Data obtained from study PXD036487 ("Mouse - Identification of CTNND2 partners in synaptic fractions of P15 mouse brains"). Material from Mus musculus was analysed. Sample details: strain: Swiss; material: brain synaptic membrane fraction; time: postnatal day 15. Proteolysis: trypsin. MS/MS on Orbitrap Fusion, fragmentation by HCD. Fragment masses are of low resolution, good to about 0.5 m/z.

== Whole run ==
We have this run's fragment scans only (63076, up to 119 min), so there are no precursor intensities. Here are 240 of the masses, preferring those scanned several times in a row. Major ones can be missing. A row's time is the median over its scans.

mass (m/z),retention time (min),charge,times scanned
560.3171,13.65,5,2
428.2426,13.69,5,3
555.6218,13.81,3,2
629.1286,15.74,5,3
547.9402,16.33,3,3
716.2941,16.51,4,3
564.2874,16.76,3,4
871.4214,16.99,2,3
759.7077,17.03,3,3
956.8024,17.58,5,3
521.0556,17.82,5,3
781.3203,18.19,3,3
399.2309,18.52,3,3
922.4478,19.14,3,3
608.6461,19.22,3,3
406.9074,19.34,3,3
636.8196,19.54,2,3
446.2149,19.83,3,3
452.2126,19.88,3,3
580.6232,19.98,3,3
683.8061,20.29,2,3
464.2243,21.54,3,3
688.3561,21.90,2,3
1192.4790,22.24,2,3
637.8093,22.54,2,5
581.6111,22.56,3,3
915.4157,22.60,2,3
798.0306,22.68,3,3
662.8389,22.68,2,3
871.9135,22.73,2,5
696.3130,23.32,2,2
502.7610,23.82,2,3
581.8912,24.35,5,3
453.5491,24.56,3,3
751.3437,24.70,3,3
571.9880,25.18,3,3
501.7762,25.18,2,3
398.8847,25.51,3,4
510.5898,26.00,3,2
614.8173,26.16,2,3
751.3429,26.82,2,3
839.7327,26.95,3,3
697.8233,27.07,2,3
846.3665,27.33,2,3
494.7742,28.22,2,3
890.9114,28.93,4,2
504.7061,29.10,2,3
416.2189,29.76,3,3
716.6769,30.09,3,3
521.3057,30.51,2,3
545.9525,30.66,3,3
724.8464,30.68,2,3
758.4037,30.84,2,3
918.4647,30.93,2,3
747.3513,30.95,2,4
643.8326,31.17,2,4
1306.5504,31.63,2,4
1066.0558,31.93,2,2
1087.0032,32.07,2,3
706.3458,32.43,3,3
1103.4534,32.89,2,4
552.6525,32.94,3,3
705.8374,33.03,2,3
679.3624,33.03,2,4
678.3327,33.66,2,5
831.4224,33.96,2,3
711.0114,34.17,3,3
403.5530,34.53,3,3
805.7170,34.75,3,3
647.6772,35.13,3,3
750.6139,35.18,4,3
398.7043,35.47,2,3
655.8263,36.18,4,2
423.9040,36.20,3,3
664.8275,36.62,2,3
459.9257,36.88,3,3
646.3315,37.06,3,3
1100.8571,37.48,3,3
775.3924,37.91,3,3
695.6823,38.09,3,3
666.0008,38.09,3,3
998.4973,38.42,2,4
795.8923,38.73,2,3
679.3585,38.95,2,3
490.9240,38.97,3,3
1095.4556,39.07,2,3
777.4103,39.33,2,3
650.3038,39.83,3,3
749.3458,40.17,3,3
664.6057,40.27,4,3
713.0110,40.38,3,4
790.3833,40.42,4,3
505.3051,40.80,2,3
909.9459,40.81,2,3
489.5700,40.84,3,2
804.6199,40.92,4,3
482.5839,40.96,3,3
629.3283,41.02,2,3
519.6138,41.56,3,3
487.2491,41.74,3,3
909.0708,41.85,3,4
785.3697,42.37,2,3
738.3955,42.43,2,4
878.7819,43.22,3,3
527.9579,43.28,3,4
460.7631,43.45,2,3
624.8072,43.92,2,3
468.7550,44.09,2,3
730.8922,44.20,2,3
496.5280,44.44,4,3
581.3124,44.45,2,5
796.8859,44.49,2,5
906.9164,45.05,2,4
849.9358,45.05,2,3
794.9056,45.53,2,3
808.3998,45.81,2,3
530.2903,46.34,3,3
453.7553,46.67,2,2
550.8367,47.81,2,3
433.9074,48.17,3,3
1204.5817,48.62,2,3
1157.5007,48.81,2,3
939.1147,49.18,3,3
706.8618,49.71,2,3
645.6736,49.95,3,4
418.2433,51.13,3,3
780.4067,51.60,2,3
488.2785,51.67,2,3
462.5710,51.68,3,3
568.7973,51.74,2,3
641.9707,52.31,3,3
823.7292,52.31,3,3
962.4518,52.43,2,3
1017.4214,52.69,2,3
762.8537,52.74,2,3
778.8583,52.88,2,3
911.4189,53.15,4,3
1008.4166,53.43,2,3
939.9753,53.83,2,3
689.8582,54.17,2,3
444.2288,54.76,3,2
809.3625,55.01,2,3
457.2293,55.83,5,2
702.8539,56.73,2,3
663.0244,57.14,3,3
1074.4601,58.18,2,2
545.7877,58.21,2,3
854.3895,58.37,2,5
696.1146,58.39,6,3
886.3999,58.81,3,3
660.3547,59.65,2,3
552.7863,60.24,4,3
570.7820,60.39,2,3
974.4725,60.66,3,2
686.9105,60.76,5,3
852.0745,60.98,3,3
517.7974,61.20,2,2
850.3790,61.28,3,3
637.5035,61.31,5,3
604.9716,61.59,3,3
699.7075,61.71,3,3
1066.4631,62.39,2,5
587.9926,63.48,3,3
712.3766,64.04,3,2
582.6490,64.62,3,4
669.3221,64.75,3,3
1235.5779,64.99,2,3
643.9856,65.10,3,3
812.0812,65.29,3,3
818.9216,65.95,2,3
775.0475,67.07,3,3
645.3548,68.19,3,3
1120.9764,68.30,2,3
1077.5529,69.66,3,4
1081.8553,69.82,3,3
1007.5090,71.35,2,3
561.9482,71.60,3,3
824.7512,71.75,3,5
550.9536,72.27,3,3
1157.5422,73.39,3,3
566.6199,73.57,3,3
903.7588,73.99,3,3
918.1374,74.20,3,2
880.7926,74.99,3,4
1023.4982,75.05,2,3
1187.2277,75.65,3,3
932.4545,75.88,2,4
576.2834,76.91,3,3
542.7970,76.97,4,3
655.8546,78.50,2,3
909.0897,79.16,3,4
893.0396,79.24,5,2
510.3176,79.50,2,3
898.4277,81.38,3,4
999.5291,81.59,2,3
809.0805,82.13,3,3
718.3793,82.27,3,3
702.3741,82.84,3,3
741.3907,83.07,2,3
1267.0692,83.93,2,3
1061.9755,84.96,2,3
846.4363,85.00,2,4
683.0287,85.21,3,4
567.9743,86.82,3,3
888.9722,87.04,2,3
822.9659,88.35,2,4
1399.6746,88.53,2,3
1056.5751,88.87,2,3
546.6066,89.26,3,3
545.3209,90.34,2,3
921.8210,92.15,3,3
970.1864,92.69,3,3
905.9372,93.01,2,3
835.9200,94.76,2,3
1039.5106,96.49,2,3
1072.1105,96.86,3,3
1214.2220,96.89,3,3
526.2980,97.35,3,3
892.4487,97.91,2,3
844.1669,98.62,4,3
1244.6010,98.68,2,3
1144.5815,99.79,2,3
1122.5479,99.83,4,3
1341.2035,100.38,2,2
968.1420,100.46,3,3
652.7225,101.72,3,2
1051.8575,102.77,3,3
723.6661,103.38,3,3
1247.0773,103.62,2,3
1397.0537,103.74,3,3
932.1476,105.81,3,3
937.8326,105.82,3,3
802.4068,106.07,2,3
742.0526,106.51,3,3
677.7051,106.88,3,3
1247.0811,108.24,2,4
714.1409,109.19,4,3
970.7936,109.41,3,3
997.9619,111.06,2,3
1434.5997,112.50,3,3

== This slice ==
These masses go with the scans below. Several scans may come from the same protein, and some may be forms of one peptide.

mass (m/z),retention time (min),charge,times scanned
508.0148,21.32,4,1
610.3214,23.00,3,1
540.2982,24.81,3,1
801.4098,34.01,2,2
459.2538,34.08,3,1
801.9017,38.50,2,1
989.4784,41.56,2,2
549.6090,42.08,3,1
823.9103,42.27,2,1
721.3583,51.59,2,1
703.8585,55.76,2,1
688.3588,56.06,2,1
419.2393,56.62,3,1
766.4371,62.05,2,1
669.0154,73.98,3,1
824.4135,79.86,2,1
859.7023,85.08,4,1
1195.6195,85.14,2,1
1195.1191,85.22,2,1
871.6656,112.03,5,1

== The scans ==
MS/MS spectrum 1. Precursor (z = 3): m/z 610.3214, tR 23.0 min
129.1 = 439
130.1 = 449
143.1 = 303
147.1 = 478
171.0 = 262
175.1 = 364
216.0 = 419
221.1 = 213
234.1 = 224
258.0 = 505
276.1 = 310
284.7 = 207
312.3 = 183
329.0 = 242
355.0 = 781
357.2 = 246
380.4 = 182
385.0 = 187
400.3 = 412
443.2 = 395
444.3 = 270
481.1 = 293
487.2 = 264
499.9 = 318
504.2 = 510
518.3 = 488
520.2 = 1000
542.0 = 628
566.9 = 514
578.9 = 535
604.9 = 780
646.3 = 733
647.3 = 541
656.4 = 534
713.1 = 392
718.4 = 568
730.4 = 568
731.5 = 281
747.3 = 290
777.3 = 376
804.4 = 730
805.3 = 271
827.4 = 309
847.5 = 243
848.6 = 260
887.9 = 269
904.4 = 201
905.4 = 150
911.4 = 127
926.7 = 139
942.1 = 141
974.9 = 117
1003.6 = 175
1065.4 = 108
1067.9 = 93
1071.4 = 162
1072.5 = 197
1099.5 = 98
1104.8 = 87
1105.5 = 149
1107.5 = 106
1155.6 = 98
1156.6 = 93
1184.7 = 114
Peak assignments: 147.1: y(1) +K, 276.1: y(2) +E, 504.2: y(4) +VE, 730.4: y(6) +LI, 443.2: b(4), 656.4: b(6) +VN, 329.0: b(6)²⁺, 357.2: b(7)²⁺ +G, 827.4: b(8) +N, 499.9: b(10)²⁺ +NG, 1099.5: b(11) +T, 713.1: b(14)²⁺ +LIV, 777.3: b(15)²⁺ +E, 129.1: y(1)-H2O, 487.2: y(4)-NH3, 731.5: y(6) isotope
Best match: ARSQVNGNNGTLIVEEK - secure

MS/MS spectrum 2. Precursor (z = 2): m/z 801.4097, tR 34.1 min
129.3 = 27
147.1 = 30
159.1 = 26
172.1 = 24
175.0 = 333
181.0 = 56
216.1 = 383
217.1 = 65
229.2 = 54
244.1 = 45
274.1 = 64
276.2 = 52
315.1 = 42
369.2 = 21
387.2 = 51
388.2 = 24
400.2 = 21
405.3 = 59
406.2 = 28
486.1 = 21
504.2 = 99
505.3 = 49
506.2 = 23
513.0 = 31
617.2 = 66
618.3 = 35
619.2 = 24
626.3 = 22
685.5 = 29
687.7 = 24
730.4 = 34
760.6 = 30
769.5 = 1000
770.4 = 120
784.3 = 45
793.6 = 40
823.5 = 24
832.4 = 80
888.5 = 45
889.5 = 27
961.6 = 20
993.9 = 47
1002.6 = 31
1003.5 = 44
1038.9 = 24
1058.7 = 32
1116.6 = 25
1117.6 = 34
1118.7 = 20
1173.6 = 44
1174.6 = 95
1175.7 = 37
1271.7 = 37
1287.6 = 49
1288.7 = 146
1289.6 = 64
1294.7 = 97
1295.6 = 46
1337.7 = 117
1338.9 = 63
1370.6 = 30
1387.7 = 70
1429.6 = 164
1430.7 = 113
Compared with scan 1, this peptide measures about 227.14 Da lighter. Shared peaks include that scan's y(1), y(2), y(4) and y(6). Moved by the same mass: scan 1's b(4) to 216.1 (b(2) here).
Peak assignments: 147.1: y(1) +K, 276.2: y(2) +E, 405.3: y(3) +E, 504.2: y(4) +V, 617.2: y(5) +I, 730.4: y(6) +L, 888.5: y(8) +GT, 1002.6: y(9) +N, 1116.6: y(10) +N, 1173.6: y(11) +G, 1287.6: y(12) +N, 216.1: b(2) +SQ, 315.1: b(3) +V, 387.2: y(3)-H2O, 618.3: y(5) isotope, 889.5: y(8) isotope
Best match: SQVNGNNGTLIVEEK - secure

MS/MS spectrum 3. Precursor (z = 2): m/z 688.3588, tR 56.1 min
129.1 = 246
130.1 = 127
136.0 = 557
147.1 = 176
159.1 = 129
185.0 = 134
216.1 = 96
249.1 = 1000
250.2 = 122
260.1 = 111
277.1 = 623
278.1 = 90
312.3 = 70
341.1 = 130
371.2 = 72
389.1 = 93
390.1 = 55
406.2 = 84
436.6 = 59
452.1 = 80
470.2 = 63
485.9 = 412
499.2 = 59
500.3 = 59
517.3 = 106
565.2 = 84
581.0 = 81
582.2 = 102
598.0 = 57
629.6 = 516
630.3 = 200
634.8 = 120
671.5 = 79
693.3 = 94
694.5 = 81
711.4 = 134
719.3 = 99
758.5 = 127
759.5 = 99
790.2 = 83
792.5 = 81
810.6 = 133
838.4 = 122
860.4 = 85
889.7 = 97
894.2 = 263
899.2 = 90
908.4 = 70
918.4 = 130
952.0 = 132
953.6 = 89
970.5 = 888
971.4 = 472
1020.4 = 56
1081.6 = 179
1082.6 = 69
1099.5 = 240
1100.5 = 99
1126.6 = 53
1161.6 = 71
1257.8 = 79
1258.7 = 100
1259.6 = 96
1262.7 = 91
Peak assignments: 147.1: y(1) +K, 260.1: y(2) +L, 389.1: y(3) +E, 517.3: y(4) +Q, 630.3: y(5) +L, 758.5: y(6) +Q, 970.5: y(8) +PD, 485.9: y(8)²⁺, 1099.5: y(9) +E, 1262.7: y(10) +Y, 277.1: b(2) +LY, 406.2: b(3) +E, 129.1: y(1)-H2O, 371.2: y(3)-H2O, 499.2: y(4)-H2O, 500.3: y(4)-NH3, 1081.6: y(9)-H2O, 249.1: a(2), 136.0: Y immonium, 971.4: y(8) isotope, 1100.5: y(9) isotope
Best match: LYEPDQLQELK - secure

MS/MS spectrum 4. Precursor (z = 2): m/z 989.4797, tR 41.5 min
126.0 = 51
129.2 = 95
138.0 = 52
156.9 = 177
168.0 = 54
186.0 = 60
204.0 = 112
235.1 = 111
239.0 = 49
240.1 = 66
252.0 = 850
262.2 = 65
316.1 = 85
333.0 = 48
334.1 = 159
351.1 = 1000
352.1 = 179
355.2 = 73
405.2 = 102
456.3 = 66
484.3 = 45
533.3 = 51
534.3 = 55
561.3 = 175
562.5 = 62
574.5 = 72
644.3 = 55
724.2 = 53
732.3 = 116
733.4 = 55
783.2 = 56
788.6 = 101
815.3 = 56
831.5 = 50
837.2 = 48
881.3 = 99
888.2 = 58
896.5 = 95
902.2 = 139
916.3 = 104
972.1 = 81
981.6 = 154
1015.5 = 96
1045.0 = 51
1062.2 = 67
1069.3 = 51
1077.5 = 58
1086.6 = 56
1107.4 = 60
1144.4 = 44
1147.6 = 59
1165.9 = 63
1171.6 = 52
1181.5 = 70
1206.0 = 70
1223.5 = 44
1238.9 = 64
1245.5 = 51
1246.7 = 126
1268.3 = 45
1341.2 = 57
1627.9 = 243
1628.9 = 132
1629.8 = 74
Peak assignments: 405.2: y(3) +KEE, 533.3: y(4) +Q, 732.3: y(6) +AQ, 831.5: y(7) +V, 902.2: y(8) +A, 1144.4: y(10) +LE, 1627.9: y(14), 252.0: b(2) +NH, 351.1: b(3) +V, 1147.6: b(10), 1246.7: b(11) +V, 644.3: y(5)-NH3, 235.1: b(2)-NH3, 333.0: b(3)-H2O, 334.1: b(3)-NH3, 352.1: b(3) isotope, 733.4: y(6) isotope, 1628.9: y(14) isotope
Best match: NHVPEQELEAVAQQKEE - secure

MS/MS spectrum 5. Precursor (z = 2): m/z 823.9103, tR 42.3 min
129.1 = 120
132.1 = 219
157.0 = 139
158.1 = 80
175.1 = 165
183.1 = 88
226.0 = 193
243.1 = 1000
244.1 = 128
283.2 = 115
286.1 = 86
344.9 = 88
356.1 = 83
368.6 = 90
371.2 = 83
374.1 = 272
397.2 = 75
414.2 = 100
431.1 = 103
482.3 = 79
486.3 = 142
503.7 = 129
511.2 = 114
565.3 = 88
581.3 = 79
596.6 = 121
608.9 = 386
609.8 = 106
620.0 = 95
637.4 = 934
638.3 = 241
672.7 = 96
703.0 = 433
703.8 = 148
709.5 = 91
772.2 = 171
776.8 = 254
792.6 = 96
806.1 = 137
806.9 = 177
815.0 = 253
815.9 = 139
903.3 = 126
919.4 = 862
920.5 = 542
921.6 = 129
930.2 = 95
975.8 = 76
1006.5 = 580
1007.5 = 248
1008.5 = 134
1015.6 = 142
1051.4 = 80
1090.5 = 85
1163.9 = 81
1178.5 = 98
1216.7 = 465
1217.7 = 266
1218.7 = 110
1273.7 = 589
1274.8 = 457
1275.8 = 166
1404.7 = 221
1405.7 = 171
Peak assignments: 175.1: y(1) +R, 919.4: y(8), 1006.5: y(9) +S, 503.7: y(9)²⁺, 1216.7: y(11) +PI, 608.9: y(11)²⁺, 1273.7: y(12) +G, 1404.7: y(13) +M, 703.0: y(13)²⁺, 243.1: b(2) +NQ, 374.1: b(3) +M, 431.1: b(4) +G, 620.0: b(12)²⁺, 157.0: y(1)-H2O, 226.0: b(2)-NH3, 356.1: b(3)-H2O, 414.2: b(4)-NH3, 511.2: b(5)-NH3, 1090.5: b(11)-NH3, 637.4: y(5) or y(12)²⁺, 815.0: p-H2O²⁺, 920.5: y(8) isotope, 1007.5: y(9) isotope, 1217.7: y(11) isotope, 1274.8: y(12) isotope, 1405.7: y(13) isotope
Best match: NQMGPISPGKPMFSR - secure

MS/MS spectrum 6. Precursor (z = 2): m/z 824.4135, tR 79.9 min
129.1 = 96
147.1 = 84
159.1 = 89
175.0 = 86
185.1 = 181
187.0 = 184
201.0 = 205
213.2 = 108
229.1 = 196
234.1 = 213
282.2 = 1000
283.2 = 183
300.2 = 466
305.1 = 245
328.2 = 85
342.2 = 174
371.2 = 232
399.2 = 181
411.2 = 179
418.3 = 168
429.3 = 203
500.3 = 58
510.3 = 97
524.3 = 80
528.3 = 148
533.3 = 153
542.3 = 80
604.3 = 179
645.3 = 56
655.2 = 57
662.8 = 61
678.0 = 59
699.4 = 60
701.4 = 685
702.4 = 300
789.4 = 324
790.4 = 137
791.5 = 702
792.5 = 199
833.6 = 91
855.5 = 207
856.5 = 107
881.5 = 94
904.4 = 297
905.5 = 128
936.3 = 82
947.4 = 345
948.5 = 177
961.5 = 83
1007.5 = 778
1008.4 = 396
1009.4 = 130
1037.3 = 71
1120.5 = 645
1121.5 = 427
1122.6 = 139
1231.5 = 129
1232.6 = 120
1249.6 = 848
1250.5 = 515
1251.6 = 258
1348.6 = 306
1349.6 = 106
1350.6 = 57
Peak assignments: 147.1: y(1) +K, 234.1: y(2) +S, 305.1: y(3) +A, 418.3: y(4) +L, 533.3: y(5) +D, 604.3: y(6) +A, 789.4: y(8) +GQ, 904.4: y(9) +D, 1007.5: y(10) +C, 1120.5: y(11) +L, 1249.6: y(12) +E, 1348.6: y(13) +V, 187.0: b(2) +VS, 300.2: b(3) +L, 399.2: b(4) +V, 528.3: b(5) +E, 129.1: y(1)-H2O, 1231.5: y(12)-H2O, 282.2: b(3)-H2O, 510.3: b(5)-H2O, 159.1: a(2), 371.2: a(4), 500.3: a(5), 790.4: y(8) isotope, 905.5: y(9) isotope, 1008.4: y(10) isotope, 1121.5: y(11) isotope, 1250.5: y(12) isotope, 1349.6: y(13) isotope
Best match: VSLVELCDGQADLASK - secure

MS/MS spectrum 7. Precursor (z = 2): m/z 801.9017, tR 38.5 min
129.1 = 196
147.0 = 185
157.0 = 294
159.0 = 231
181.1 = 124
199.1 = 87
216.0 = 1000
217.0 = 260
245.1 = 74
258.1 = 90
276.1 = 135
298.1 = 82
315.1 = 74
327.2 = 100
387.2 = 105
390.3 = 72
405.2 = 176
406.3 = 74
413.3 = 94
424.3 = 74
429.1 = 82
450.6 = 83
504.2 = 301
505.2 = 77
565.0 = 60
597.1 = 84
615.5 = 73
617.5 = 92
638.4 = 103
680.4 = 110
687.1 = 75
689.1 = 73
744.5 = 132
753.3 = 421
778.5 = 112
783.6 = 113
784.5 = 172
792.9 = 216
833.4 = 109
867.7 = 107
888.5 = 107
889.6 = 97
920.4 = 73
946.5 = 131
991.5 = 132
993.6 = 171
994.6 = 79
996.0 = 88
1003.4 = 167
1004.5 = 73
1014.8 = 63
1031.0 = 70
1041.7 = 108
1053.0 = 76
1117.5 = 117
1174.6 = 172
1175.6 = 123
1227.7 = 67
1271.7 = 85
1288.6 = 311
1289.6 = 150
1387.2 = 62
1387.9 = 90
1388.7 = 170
Compared with scan 2, the neutral mass is about 0.98 Da heavier. Shared peaks include that scan's b(2), b(3), y(1), y(2), y(3), y(4) and y(8).
Peak assignments: 147.0: y(1) +K, 276.1: y(2) +E, 405.2: y(3) +E, 504.2: y(4) +V, 888.5: y(8), 1003.4: y(9) +N(+0.98), 1117.5: y(10) +N, 1174.6: y(11) +G, 1288.6: y(12) +N, 216.0: b(2) +SQ, 315.1: b(3) +V, 429.1: b(4) +N, 129.1: y(1)-H2O, 258.1: y(2)-H2O, 199.1: b(2)-NH3, 298.1: b(3)-NH3, 792.9: p-H2O²⁺, 505.2: y(4) isotope, 1004.5: y(9) isotope, 1175.6: y(11) isotope, 1289.6: y(12) isotope
Best match: SQVNGNN(+0.98)GTLIVEEK - probable

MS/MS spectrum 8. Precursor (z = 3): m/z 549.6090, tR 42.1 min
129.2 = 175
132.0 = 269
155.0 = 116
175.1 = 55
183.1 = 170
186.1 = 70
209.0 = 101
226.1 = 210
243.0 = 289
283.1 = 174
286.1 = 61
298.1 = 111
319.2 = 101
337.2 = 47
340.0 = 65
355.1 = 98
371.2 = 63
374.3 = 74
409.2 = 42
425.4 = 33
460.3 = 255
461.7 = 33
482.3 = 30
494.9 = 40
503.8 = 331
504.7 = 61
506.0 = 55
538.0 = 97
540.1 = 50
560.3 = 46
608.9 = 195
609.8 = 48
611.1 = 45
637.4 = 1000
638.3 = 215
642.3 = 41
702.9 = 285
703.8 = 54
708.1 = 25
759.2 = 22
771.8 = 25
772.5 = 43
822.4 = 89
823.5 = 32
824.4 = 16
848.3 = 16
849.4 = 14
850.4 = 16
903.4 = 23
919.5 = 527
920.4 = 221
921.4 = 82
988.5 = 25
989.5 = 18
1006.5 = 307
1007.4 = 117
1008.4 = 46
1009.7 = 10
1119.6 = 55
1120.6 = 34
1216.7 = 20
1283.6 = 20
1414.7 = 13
Same neutral mass as scan 5, at another charge and at about the same time. The peaks in common include scan 5's b(2), y(1), y(8), y(9), y(9)²⁺, y(11), y(11)²⁺ and y(13)²⁺.
Peak assignments: 175.1: y(1) +R, 409.2: y(3) +FS, 319.2: y(5)²⁺ +PM, 822.4: y(7) +GK, 919.5: y(8) +P, 460.3: y(8)²⁺, 1006.5: y(9) +S, 503.8: y(9)²⁺, 1119.6: y(10) +I, 560.3: y(10)²⁺, 1216.7: y(11) +P, 608.9: y(11)²⁺, 702.9: y(13)²⁺ +MG, 243.0: b(2) +NQ, 988.5: y(9)-H2O, 494.9: y(9)-H2O²⁺, 226.1: b(2)-NH3, 637.4: y(5) or y(12)²⁺, 823.5: y(7) isotope, 920.4: y(8) isotope, 989.5: y(9)-H2O isotope, 1007.4: y(9) isotope, 1120.6: y(10) isotope
Best match: NQMGPISPGKPMFSR - secure

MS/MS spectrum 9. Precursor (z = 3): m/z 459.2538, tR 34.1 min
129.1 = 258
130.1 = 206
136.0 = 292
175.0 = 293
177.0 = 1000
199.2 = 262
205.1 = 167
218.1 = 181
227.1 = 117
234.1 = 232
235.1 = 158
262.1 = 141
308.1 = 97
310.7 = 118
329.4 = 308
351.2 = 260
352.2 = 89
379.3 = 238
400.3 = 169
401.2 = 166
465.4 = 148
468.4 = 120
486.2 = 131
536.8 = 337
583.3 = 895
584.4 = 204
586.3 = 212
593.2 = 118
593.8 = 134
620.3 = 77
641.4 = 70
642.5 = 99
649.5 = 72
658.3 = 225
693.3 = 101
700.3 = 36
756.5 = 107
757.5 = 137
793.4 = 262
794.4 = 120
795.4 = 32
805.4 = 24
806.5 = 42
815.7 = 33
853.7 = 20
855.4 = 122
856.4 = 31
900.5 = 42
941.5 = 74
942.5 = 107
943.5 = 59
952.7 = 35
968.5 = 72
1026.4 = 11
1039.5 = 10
Peak assignments: 486.2: y(5), 586.3: y(12)²⁺, 205.1: b(2) +GF, 129.1: y(1)-H2O, 177.0: a(2), 583.3: y(6) or b(6), 793.4: y(8) or b(8)
Best match: GFAGLHPIPPQGGK - probable

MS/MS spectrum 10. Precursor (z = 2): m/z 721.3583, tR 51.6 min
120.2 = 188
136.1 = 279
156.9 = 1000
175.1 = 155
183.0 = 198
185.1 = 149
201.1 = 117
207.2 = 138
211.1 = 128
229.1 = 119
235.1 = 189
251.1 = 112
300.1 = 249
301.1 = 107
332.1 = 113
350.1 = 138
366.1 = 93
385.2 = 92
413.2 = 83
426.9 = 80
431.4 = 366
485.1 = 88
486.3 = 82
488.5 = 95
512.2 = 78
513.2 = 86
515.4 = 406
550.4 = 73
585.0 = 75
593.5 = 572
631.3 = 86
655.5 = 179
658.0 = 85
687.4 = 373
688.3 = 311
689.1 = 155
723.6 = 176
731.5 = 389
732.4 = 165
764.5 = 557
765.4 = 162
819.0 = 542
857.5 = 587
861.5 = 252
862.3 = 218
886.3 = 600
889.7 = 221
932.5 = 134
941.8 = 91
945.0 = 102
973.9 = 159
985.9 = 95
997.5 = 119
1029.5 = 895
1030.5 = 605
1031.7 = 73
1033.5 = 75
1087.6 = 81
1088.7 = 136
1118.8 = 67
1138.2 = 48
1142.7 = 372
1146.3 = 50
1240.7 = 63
Peak assignments: 764.5: y(7), 861.5: y(8) +P, 431.4: y(8)²⁺, 932.5: y(9) +A, 1029.5: y(10) +P, 515.4: y(10)²⁺, 1142.7: y(11) +L, 300.1: b(3) +SDP, 413.2: b(4) +L, 765.4: b(8), 185.1: b(2)-H2O, 385.2: a(4), 175.1: y(1) or a(2), 1030.5: y(10) isotope
Best match: SDPLPAPSQCALSR - secure

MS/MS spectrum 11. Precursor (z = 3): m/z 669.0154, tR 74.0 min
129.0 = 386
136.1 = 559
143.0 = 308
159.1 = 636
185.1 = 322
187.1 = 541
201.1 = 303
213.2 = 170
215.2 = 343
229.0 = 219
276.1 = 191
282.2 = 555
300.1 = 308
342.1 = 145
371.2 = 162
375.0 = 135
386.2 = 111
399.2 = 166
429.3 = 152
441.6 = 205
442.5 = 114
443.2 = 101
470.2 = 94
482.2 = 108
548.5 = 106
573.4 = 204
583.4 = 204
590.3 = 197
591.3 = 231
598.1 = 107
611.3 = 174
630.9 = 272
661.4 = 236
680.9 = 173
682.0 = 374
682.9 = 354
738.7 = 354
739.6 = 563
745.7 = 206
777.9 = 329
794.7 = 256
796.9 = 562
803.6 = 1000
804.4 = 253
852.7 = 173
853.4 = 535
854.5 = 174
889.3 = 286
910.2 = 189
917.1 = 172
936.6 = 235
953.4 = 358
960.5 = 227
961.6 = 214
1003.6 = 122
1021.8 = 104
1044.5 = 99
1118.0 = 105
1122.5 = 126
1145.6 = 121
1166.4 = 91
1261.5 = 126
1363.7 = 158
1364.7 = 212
Peak assignments: 276.1: y(2) +EK, 375.0: y(3) +V, 590.3: y(5) +SK, 661.4: y(6) +A, 889.3: y(8) +DL, 960.5: y(9) +A, 1145.6: y(11) +GQ, 573.4: y(11)²⁺, 630.9: y(12)²⁺ +D, 1363.7: y(13) +C, 682.0: y(13)²⁺, 738.7: y(14)²⁺ +L, 803.6: y(15)²⁺ +E, 853.4: y(16)²⁺ +V, 953.4: y(18)²⁺ +SL, 187.1: b(2) +VS, 300.1: b(3) +L, 399.2: b(4) +V, 1044.5: b(10), 129.0: y(1)-H2O, 282.2: b(3)-H2O, 159.1: a(2), 371.2: a(4)
Best match: VSLVELCDGQADLASKVEK selected as M+1 - secure

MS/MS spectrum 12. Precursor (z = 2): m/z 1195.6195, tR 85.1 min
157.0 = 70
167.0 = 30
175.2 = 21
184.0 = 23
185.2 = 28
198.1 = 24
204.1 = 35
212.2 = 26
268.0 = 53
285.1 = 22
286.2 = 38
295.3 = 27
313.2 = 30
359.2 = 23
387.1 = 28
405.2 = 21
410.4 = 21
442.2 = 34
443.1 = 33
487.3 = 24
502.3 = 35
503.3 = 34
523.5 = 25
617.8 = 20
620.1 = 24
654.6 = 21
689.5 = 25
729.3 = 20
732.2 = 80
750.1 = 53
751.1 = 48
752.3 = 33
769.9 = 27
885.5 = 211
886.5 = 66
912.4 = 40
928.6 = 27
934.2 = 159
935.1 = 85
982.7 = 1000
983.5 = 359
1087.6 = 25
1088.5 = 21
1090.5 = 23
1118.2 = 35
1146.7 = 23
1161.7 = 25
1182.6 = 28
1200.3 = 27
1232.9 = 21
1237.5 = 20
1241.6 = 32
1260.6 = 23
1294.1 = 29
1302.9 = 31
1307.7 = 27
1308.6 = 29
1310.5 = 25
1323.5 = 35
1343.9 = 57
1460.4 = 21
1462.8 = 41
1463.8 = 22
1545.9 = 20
Peak assignments: 175.2: y(1) +R, 359.2: y(3) +PS, 487.3: y(5) +AG, 1462.8: y(16), 885.5: y(19)²⁺ +PPL, 934.2: y(20)²⁺ +P, 982.7: y(21)²⁺ +P, 1087.6: y(23)²⁺ +PL, 313.2: b(4), 523.5: b(6) +LP, 620.1: b(7) +P, 198.1: b(3)-H2O, 295.3: b(4)-H2O, 285.1: a(4), 689.5: a(8), 1463.8: y(16) isotope
Best match: GSAPLPPPPLPPAAFGAYSGGAGPSR selected as M+1 - probable

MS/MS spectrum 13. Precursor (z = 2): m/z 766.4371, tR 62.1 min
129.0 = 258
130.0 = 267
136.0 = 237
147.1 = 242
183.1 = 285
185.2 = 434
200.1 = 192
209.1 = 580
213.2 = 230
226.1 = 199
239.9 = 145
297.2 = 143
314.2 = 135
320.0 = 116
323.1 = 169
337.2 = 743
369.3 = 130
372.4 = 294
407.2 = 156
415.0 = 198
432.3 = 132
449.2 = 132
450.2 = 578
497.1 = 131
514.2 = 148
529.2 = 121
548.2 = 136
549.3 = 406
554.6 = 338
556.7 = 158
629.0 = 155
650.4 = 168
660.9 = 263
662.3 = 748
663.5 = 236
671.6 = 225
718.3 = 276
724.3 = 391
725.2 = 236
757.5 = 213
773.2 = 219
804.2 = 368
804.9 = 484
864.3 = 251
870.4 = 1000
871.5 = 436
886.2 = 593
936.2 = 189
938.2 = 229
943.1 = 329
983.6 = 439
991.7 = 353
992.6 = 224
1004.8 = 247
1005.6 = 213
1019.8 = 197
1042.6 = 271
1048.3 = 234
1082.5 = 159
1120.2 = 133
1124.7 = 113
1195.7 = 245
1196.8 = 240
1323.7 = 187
Peak assignments: 147.1: y(1) +K, 870.4: y(8), 983.6: y(9) +L, 1082.5: y(10) +V, 1195.7: y(11) +L, 1323.7: y(12) +Q, 209.1: b(2) +AH, 337.2: b(3) +Q, 450.2: b(4) +L, 549.3: b(5) +V, 662.3: b(6) +L, 129.0: y(1)-H2O, 130.0: y(1)-NH3, 432.3: b(4)-H2O, 757.5: p-H2O²⁺, 871.5: y(8) isotope
Best match: AHQLVLPPCDVVIK - secure

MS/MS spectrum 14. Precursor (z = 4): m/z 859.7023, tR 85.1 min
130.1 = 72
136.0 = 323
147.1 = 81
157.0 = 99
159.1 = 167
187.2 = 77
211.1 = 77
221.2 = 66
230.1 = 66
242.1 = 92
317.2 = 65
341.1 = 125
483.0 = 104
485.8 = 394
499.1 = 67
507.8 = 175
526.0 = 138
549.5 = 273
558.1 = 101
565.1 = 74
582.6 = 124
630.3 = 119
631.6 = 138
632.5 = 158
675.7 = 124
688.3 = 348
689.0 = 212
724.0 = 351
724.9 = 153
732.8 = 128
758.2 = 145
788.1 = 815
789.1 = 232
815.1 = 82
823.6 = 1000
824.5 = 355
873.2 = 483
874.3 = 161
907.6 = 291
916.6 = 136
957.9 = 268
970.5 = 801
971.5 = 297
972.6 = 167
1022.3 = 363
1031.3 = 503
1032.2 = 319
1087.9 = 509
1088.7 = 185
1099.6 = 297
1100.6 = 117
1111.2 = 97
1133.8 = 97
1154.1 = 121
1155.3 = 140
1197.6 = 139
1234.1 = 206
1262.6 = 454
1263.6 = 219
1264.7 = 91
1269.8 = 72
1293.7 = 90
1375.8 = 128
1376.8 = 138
Against scan 3, this peptide measures about 2060.08 Da heavier. The peaks in common include that scan's y(1), y(5), y(8), y(8)²⁺ and y(9).
Peak assignments: 147.1: y(1) +K, 630.3: y(5), 970.5: y(8) +PDQ, 485.8: y(8)²⁺, 1099.6: y(9) +E, 507.8: b(8)²⁺, 724.0: b(12)²⁺, 788.1: b(13)²⁺ +Q, 823.6: b(14)²⁺ +A, 873.2: b(15)²⁺ +V, 582.6: b(15)³⁺, 916.6: b(16)²⁺ +S, 1234.1: b(21)²⁺, 130.1: y(1)-NH3, 242.1: y(2)-H2O, 907.6: b(16)-H2O²⁺, 549.5: b(14)³⁺ or b(9)-H2O²⁺, 1031.3: b(18)²⁺ or y(18)²⁺, 1087.9: b(19)²⁺ or y(19)²⁺, 1262.6: y(10) or b(10), 1375.8: b(11) or y(11), 136.0: Y immonium, 971.5: y(8) isotope, 1100.6: y(9) isotope
Best match: ILHRHELDTFLAQAVSTQLYEPDQLQELK - secure

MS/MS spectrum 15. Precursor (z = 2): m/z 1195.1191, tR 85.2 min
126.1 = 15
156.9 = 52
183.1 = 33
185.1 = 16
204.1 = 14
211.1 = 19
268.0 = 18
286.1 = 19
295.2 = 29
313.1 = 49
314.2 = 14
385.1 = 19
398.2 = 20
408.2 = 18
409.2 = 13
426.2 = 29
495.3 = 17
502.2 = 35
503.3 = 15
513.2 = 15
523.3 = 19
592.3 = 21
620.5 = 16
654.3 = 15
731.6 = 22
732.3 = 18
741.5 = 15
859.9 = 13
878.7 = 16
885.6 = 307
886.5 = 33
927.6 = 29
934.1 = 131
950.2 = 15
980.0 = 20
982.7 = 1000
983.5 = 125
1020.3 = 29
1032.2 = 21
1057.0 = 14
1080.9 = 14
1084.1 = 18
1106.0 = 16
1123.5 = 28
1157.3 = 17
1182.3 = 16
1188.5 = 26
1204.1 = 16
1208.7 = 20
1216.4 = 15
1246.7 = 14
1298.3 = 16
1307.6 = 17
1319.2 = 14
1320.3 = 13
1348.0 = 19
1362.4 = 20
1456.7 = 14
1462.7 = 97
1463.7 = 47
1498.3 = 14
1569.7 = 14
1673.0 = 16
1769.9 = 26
Peak assignments: 1462.7: y(16), 1769.9: y(19) +PPL, 885.6: y(19)²⁺, 934.1: y(20)²⁺ +P, 982.7: y(21)²⁺ +P, 313.1: b(4), 426.2: b(5) +L, 927.6: b(10), 295.2: b(4)-H2O, 592.3: a(7), 1463.7: y(16) isotope
Best match: GSAPLPPPPLPPAAFGAYSGGAGPSR - probable

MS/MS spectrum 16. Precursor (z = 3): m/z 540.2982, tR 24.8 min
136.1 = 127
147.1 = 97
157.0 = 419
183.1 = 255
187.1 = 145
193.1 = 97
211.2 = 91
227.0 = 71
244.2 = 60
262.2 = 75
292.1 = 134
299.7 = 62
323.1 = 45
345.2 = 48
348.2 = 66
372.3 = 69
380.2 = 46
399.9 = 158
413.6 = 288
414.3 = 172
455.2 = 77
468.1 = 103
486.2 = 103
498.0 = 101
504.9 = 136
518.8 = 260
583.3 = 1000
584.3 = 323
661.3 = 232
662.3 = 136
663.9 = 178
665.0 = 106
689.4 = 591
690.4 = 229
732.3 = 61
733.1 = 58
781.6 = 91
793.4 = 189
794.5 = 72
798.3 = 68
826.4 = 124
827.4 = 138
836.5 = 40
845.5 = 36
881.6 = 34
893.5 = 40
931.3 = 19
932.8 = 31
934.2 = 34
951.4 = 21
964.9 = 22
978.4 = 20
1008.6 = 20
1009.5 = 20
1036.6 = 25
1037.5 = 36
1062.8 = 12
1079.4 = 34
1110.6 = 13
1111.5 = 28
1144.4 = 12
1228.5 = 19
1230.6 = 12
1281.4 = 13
Peak assignments: 147.1: y(1) +K, 486.2: y(5), 583.3: y(6) +P, 292.1: y(6)²⁺, 793.4: y(8) +PI, 244.2: b(2) +SR, 689.4: b(7), 345.2: b(7)²⁺, 826.4: b(8) +H, 413.6: b(8)²⁺, 1036.6: b(10) +PI, 518.8: b(10)²⁺, 1230.6: b(12) +PP, 187.1: y(2)-NH3, 372.3: y(4)-NH3, 468.1: y(5)-H2O, 227.0: b(2)-NH3, 661.3: a(7), 584.3: y(6) isotope, 690.4: b(7) isotope, 794.5: y(8) isotope
Best match: SRGFAGLHPIPPQGGK - secure

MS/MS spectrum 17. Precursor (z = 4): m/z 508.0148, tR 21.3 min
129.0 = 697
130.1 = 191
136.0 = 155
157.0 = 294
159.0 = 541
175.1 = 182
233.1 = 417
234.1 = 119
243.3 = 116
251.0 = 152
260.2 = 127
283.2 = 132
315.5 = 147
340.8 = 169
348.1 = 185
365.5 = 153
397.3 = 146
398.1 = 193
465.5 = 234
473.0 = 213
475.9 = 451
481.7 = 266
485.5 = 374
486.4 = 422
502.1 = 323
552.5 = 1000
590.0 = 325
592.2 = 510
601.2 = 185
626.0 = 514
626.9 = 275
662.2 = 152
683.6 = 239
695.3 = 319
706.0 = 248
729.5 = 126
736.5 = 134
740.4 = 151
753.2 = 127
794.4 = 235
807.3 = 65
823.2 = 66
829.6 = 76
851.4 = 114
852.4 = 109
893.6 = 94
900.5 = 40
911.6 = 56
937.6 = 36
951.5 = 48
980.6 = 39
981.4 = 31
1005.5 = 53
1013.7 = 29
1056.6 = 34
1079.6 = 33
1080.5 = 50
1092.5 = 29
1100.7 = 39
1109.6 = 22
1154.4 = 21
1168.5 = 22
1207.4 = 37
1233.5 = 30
Peak assignments: 398.1: y(4), 340.8: y(7)²⁺ +PGK, 794.4: y(9) +GG, 980.6: y(11) +SV, 1079.6: y(12) +V, 590.0: y(13)²⁺ +V, 592.2: b(6), 851.4: b(8) +MQ, 475.9: b(9)²⁺ +V, 129.0: y(1)-H2O, 481.7: y(11)-H2O²⁺, 283.2: b(3)-H2O, 807.3: b(17)-H2O²⁺, 695.3: a(7), 893.6: y(19)²⁺ or y(10), 981.4: y(11) isotope
Best match: SRGSFGMQVVSVGGPGKGHGK - probable

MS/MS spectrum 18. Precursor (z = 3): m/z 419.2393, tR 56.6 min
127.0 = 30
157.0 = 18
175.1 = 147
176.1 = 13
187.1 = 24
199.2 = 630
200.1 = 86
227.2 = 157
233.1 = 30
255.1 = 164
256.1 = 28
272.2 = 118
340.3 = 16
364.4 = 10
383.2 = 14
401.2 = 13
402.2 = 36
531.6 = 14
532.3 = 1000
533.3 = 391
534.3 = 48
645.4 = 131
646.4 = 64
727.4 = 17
Peak assignments: 175.1: y(1) +R, 532.3: y(4) +EDI, 533.3: y(4) isotope
Best match: LNLGLVNEDIR - uncertain; or FTDTVYKLLR - outside chance

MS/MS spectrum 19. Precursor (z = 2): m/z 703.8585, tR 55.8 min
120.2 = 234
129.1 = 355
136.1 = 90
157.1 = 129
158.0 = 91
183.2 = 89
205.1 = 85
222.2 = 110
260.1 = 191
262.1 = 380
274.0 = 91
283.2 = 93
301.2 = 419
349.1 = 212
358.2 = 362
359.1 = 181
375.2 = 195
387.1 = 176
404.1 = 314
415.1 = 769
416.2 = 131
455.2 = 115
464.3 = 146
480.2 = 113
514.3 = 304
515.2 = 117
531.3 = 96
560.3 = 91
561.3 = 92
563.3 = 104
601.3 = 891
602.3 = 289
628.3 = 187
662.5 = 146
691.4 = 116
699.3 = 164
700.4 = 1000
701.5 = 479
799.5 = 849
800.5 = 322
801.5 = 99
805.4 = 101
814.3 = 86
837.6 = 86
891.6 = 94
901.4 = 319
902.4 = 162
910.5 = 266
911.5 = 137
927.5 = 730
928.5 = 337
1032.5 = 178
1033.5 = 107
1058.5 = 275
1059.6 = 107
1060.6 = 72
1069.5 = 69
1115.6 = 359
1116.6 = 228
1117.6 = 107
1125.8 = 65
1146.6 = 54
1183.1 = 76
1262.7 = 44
Peak assignments: 301.2: y(3) +PGK, 358.2: y(4) +G, 415.1: y(5) +G, 514.3: y(6) +V, 601.3: y(7) +S, 700.4: y(8) +V, 799.5: y(9) +V, 927.5: y(10) +Q, 464.3: y(10)²⁺, 1058.5: y(11) +M, 1115.6: y(12) +G, 1262.7: y(13) +F, 349.1: b(4), 480.2: b(5) +M, 129.1: y(1)-H2O, 283.2: y(3)-H2O, 910.5: y(10)-NH3, 274.0: b(3)-H2O, 1032.5: b(11)-NH3, 120.2: F immonium, 416.2: y(5) isotope, 515.2: y(6) isotope, 602.3: y(7) isotope, 701.5: y(8) isotope, 800.5: y(9) isotope, 911.5: y(10)-NH3 isotope, 928.5: y(10) isotope, 1033.5: b(11)-NH3 isotope, 1059.6: y(11) isotope, 1116.6: y(12) isotope
Best match: GSFGMQVVSVGGPGK - secure

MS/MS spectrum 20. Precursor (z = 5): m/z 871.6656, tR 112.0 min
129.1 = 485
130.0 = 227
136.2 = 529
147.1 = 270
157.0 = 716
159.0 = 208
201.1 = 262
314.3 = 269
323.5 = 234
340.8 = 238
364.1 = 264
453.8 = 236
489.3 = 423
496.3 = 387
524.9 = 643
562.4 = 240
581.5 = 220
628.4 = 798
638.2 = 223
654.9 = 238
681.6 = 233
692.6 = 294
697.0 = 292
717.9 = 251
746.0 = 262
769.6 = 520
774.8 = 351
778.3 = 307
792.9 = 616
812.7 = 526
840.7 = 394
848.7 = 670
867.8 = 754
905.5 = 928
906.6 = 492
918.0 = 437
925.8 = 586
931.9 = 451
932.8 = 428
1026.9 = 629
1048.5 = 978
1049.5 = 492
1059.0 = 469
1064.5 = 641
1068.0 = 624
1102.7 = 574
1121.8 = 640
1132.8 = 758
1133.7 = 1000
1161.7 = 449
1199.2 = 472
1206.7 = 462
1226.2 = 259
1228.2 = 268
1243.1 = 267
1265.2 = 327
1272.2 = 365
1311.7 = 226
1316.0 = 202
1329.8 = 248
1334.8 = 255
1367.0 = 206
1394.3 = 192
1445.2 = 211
Peak assignments: 147.1: y(1) +K, 628.4: y(6), 496.3: y(9)²⁺ +PEH, 1161.7: y(11) +LG, 681.6: y(13)²⁺ +SL, 1272.2: y(23)²⁺, 323.5: b(5)²⁺, 453.8: b(7)²⁺ +IF, 489.3: b(8)²⁺ +A, 129.1: a(1) or y(1)-H2O, 524.9: b(9)²⁺ or y(10)²⁺, 581.5: b(10)²⁺ or y(11)²⁺, 638.2: b(11)²⁺ or y(12)²⁺, 848.7: b(15)²⁺ or y(23)³⁺, 1026.9: y(28)³⁺ or b(27)³⁺, 1048.5: y(10) or b(9), 1064.5: y(29)³⁺ or b(28)³⁺, 1445.2: y(26)-NH3²⁺ or y(26)-H2O²⁺, 159.0: W immonium
Best match: RMNFPIFAALLGNHILPDEDLAAFHWSLLGPEHPLASLK selected as M+3 - favoured; or RMNFPIFAALLGN(+0.98)HILPDEDLAAFHWSLLGPEHPLASLK selected as M+2 - outside chance

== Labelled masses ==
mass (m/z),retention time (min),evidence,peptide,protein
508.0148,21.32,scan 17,SRGSFGMQVVSVGGPGKGHGK,Fam120c
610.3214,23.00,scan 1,ARSQVNGNNGTLIVEEK,Fam120c
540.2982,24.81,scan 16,SRGFAGLHPIPPQGGK,Fam120c
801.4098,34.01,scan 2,SQVNGNNGTLIVEEK,Fam120c
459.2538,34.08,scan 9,GFAGLHPIPPQGGK,Fam120c
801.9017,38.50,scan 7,SQVNGNN(+0.98)GTLIVEEK,Fam120c
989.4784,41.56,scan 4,NHVPEQELEAVAQQKEE,Fam120c
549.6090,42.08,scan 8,NQMGPISPGKPMFSR,Fam120c
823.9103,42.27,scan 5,NQMGPISPGKPMFSR,Fam120c
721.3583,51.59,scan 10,SDPLPAPSQCALSR,Fam120c
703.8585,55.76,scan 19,GSFGMQVVSVGGPGK,Fam120c
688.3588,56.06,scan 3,LYEPDQLQELK,Fam120c (or a close relative)
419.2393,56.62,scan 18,LNLGLVNEDIR (only a guess),"Smcr8, if the peptide is right"
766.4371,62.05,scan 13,AHQLVLPPCDVVIK,Fam120c (or a close relative)
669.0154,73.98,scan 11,VSLVELCDGQADLASKVEK selected as M+1,Fam120c
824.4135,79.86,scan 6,VSLVELCDGQADLASK,Fam120c
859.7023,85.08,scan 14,ILHRHELDTFLAQAVSTQLYEPDQLQELK,Fam120c
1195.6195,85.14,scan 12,GSAPLPPPPLPPAAFGAYSGGAGPSR selected as M+1,Fam120c
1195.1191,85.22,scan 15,GSAPLPPPPLPPAAFGAYSGGAGPSR,Fam120c
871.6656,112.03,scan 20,RMNFPIFAALLGNHILPDEDLAAFHWSLLGPEHPLASLK selected as M+3 (uncertain),Fam120c

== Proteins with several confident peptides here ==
- Scans 1, 2, 3, 4, 5, 6, 7, 8, 9, 10, 11, 12, 13, 14, 15, 16, 17, 19 and 20: 16 peptides of Constitutive coactivator of PPAR-gamma-like protein 2 (Fam120c, Q8C3F2). These scans cover residues 58-83, 301-339, 342-355, 430-444, 776-804, 865-883, 937-952, 971-991, 1024-1054 and 1075-1091 of its 1091 residues. 2 of the peptides could also come from a close relative.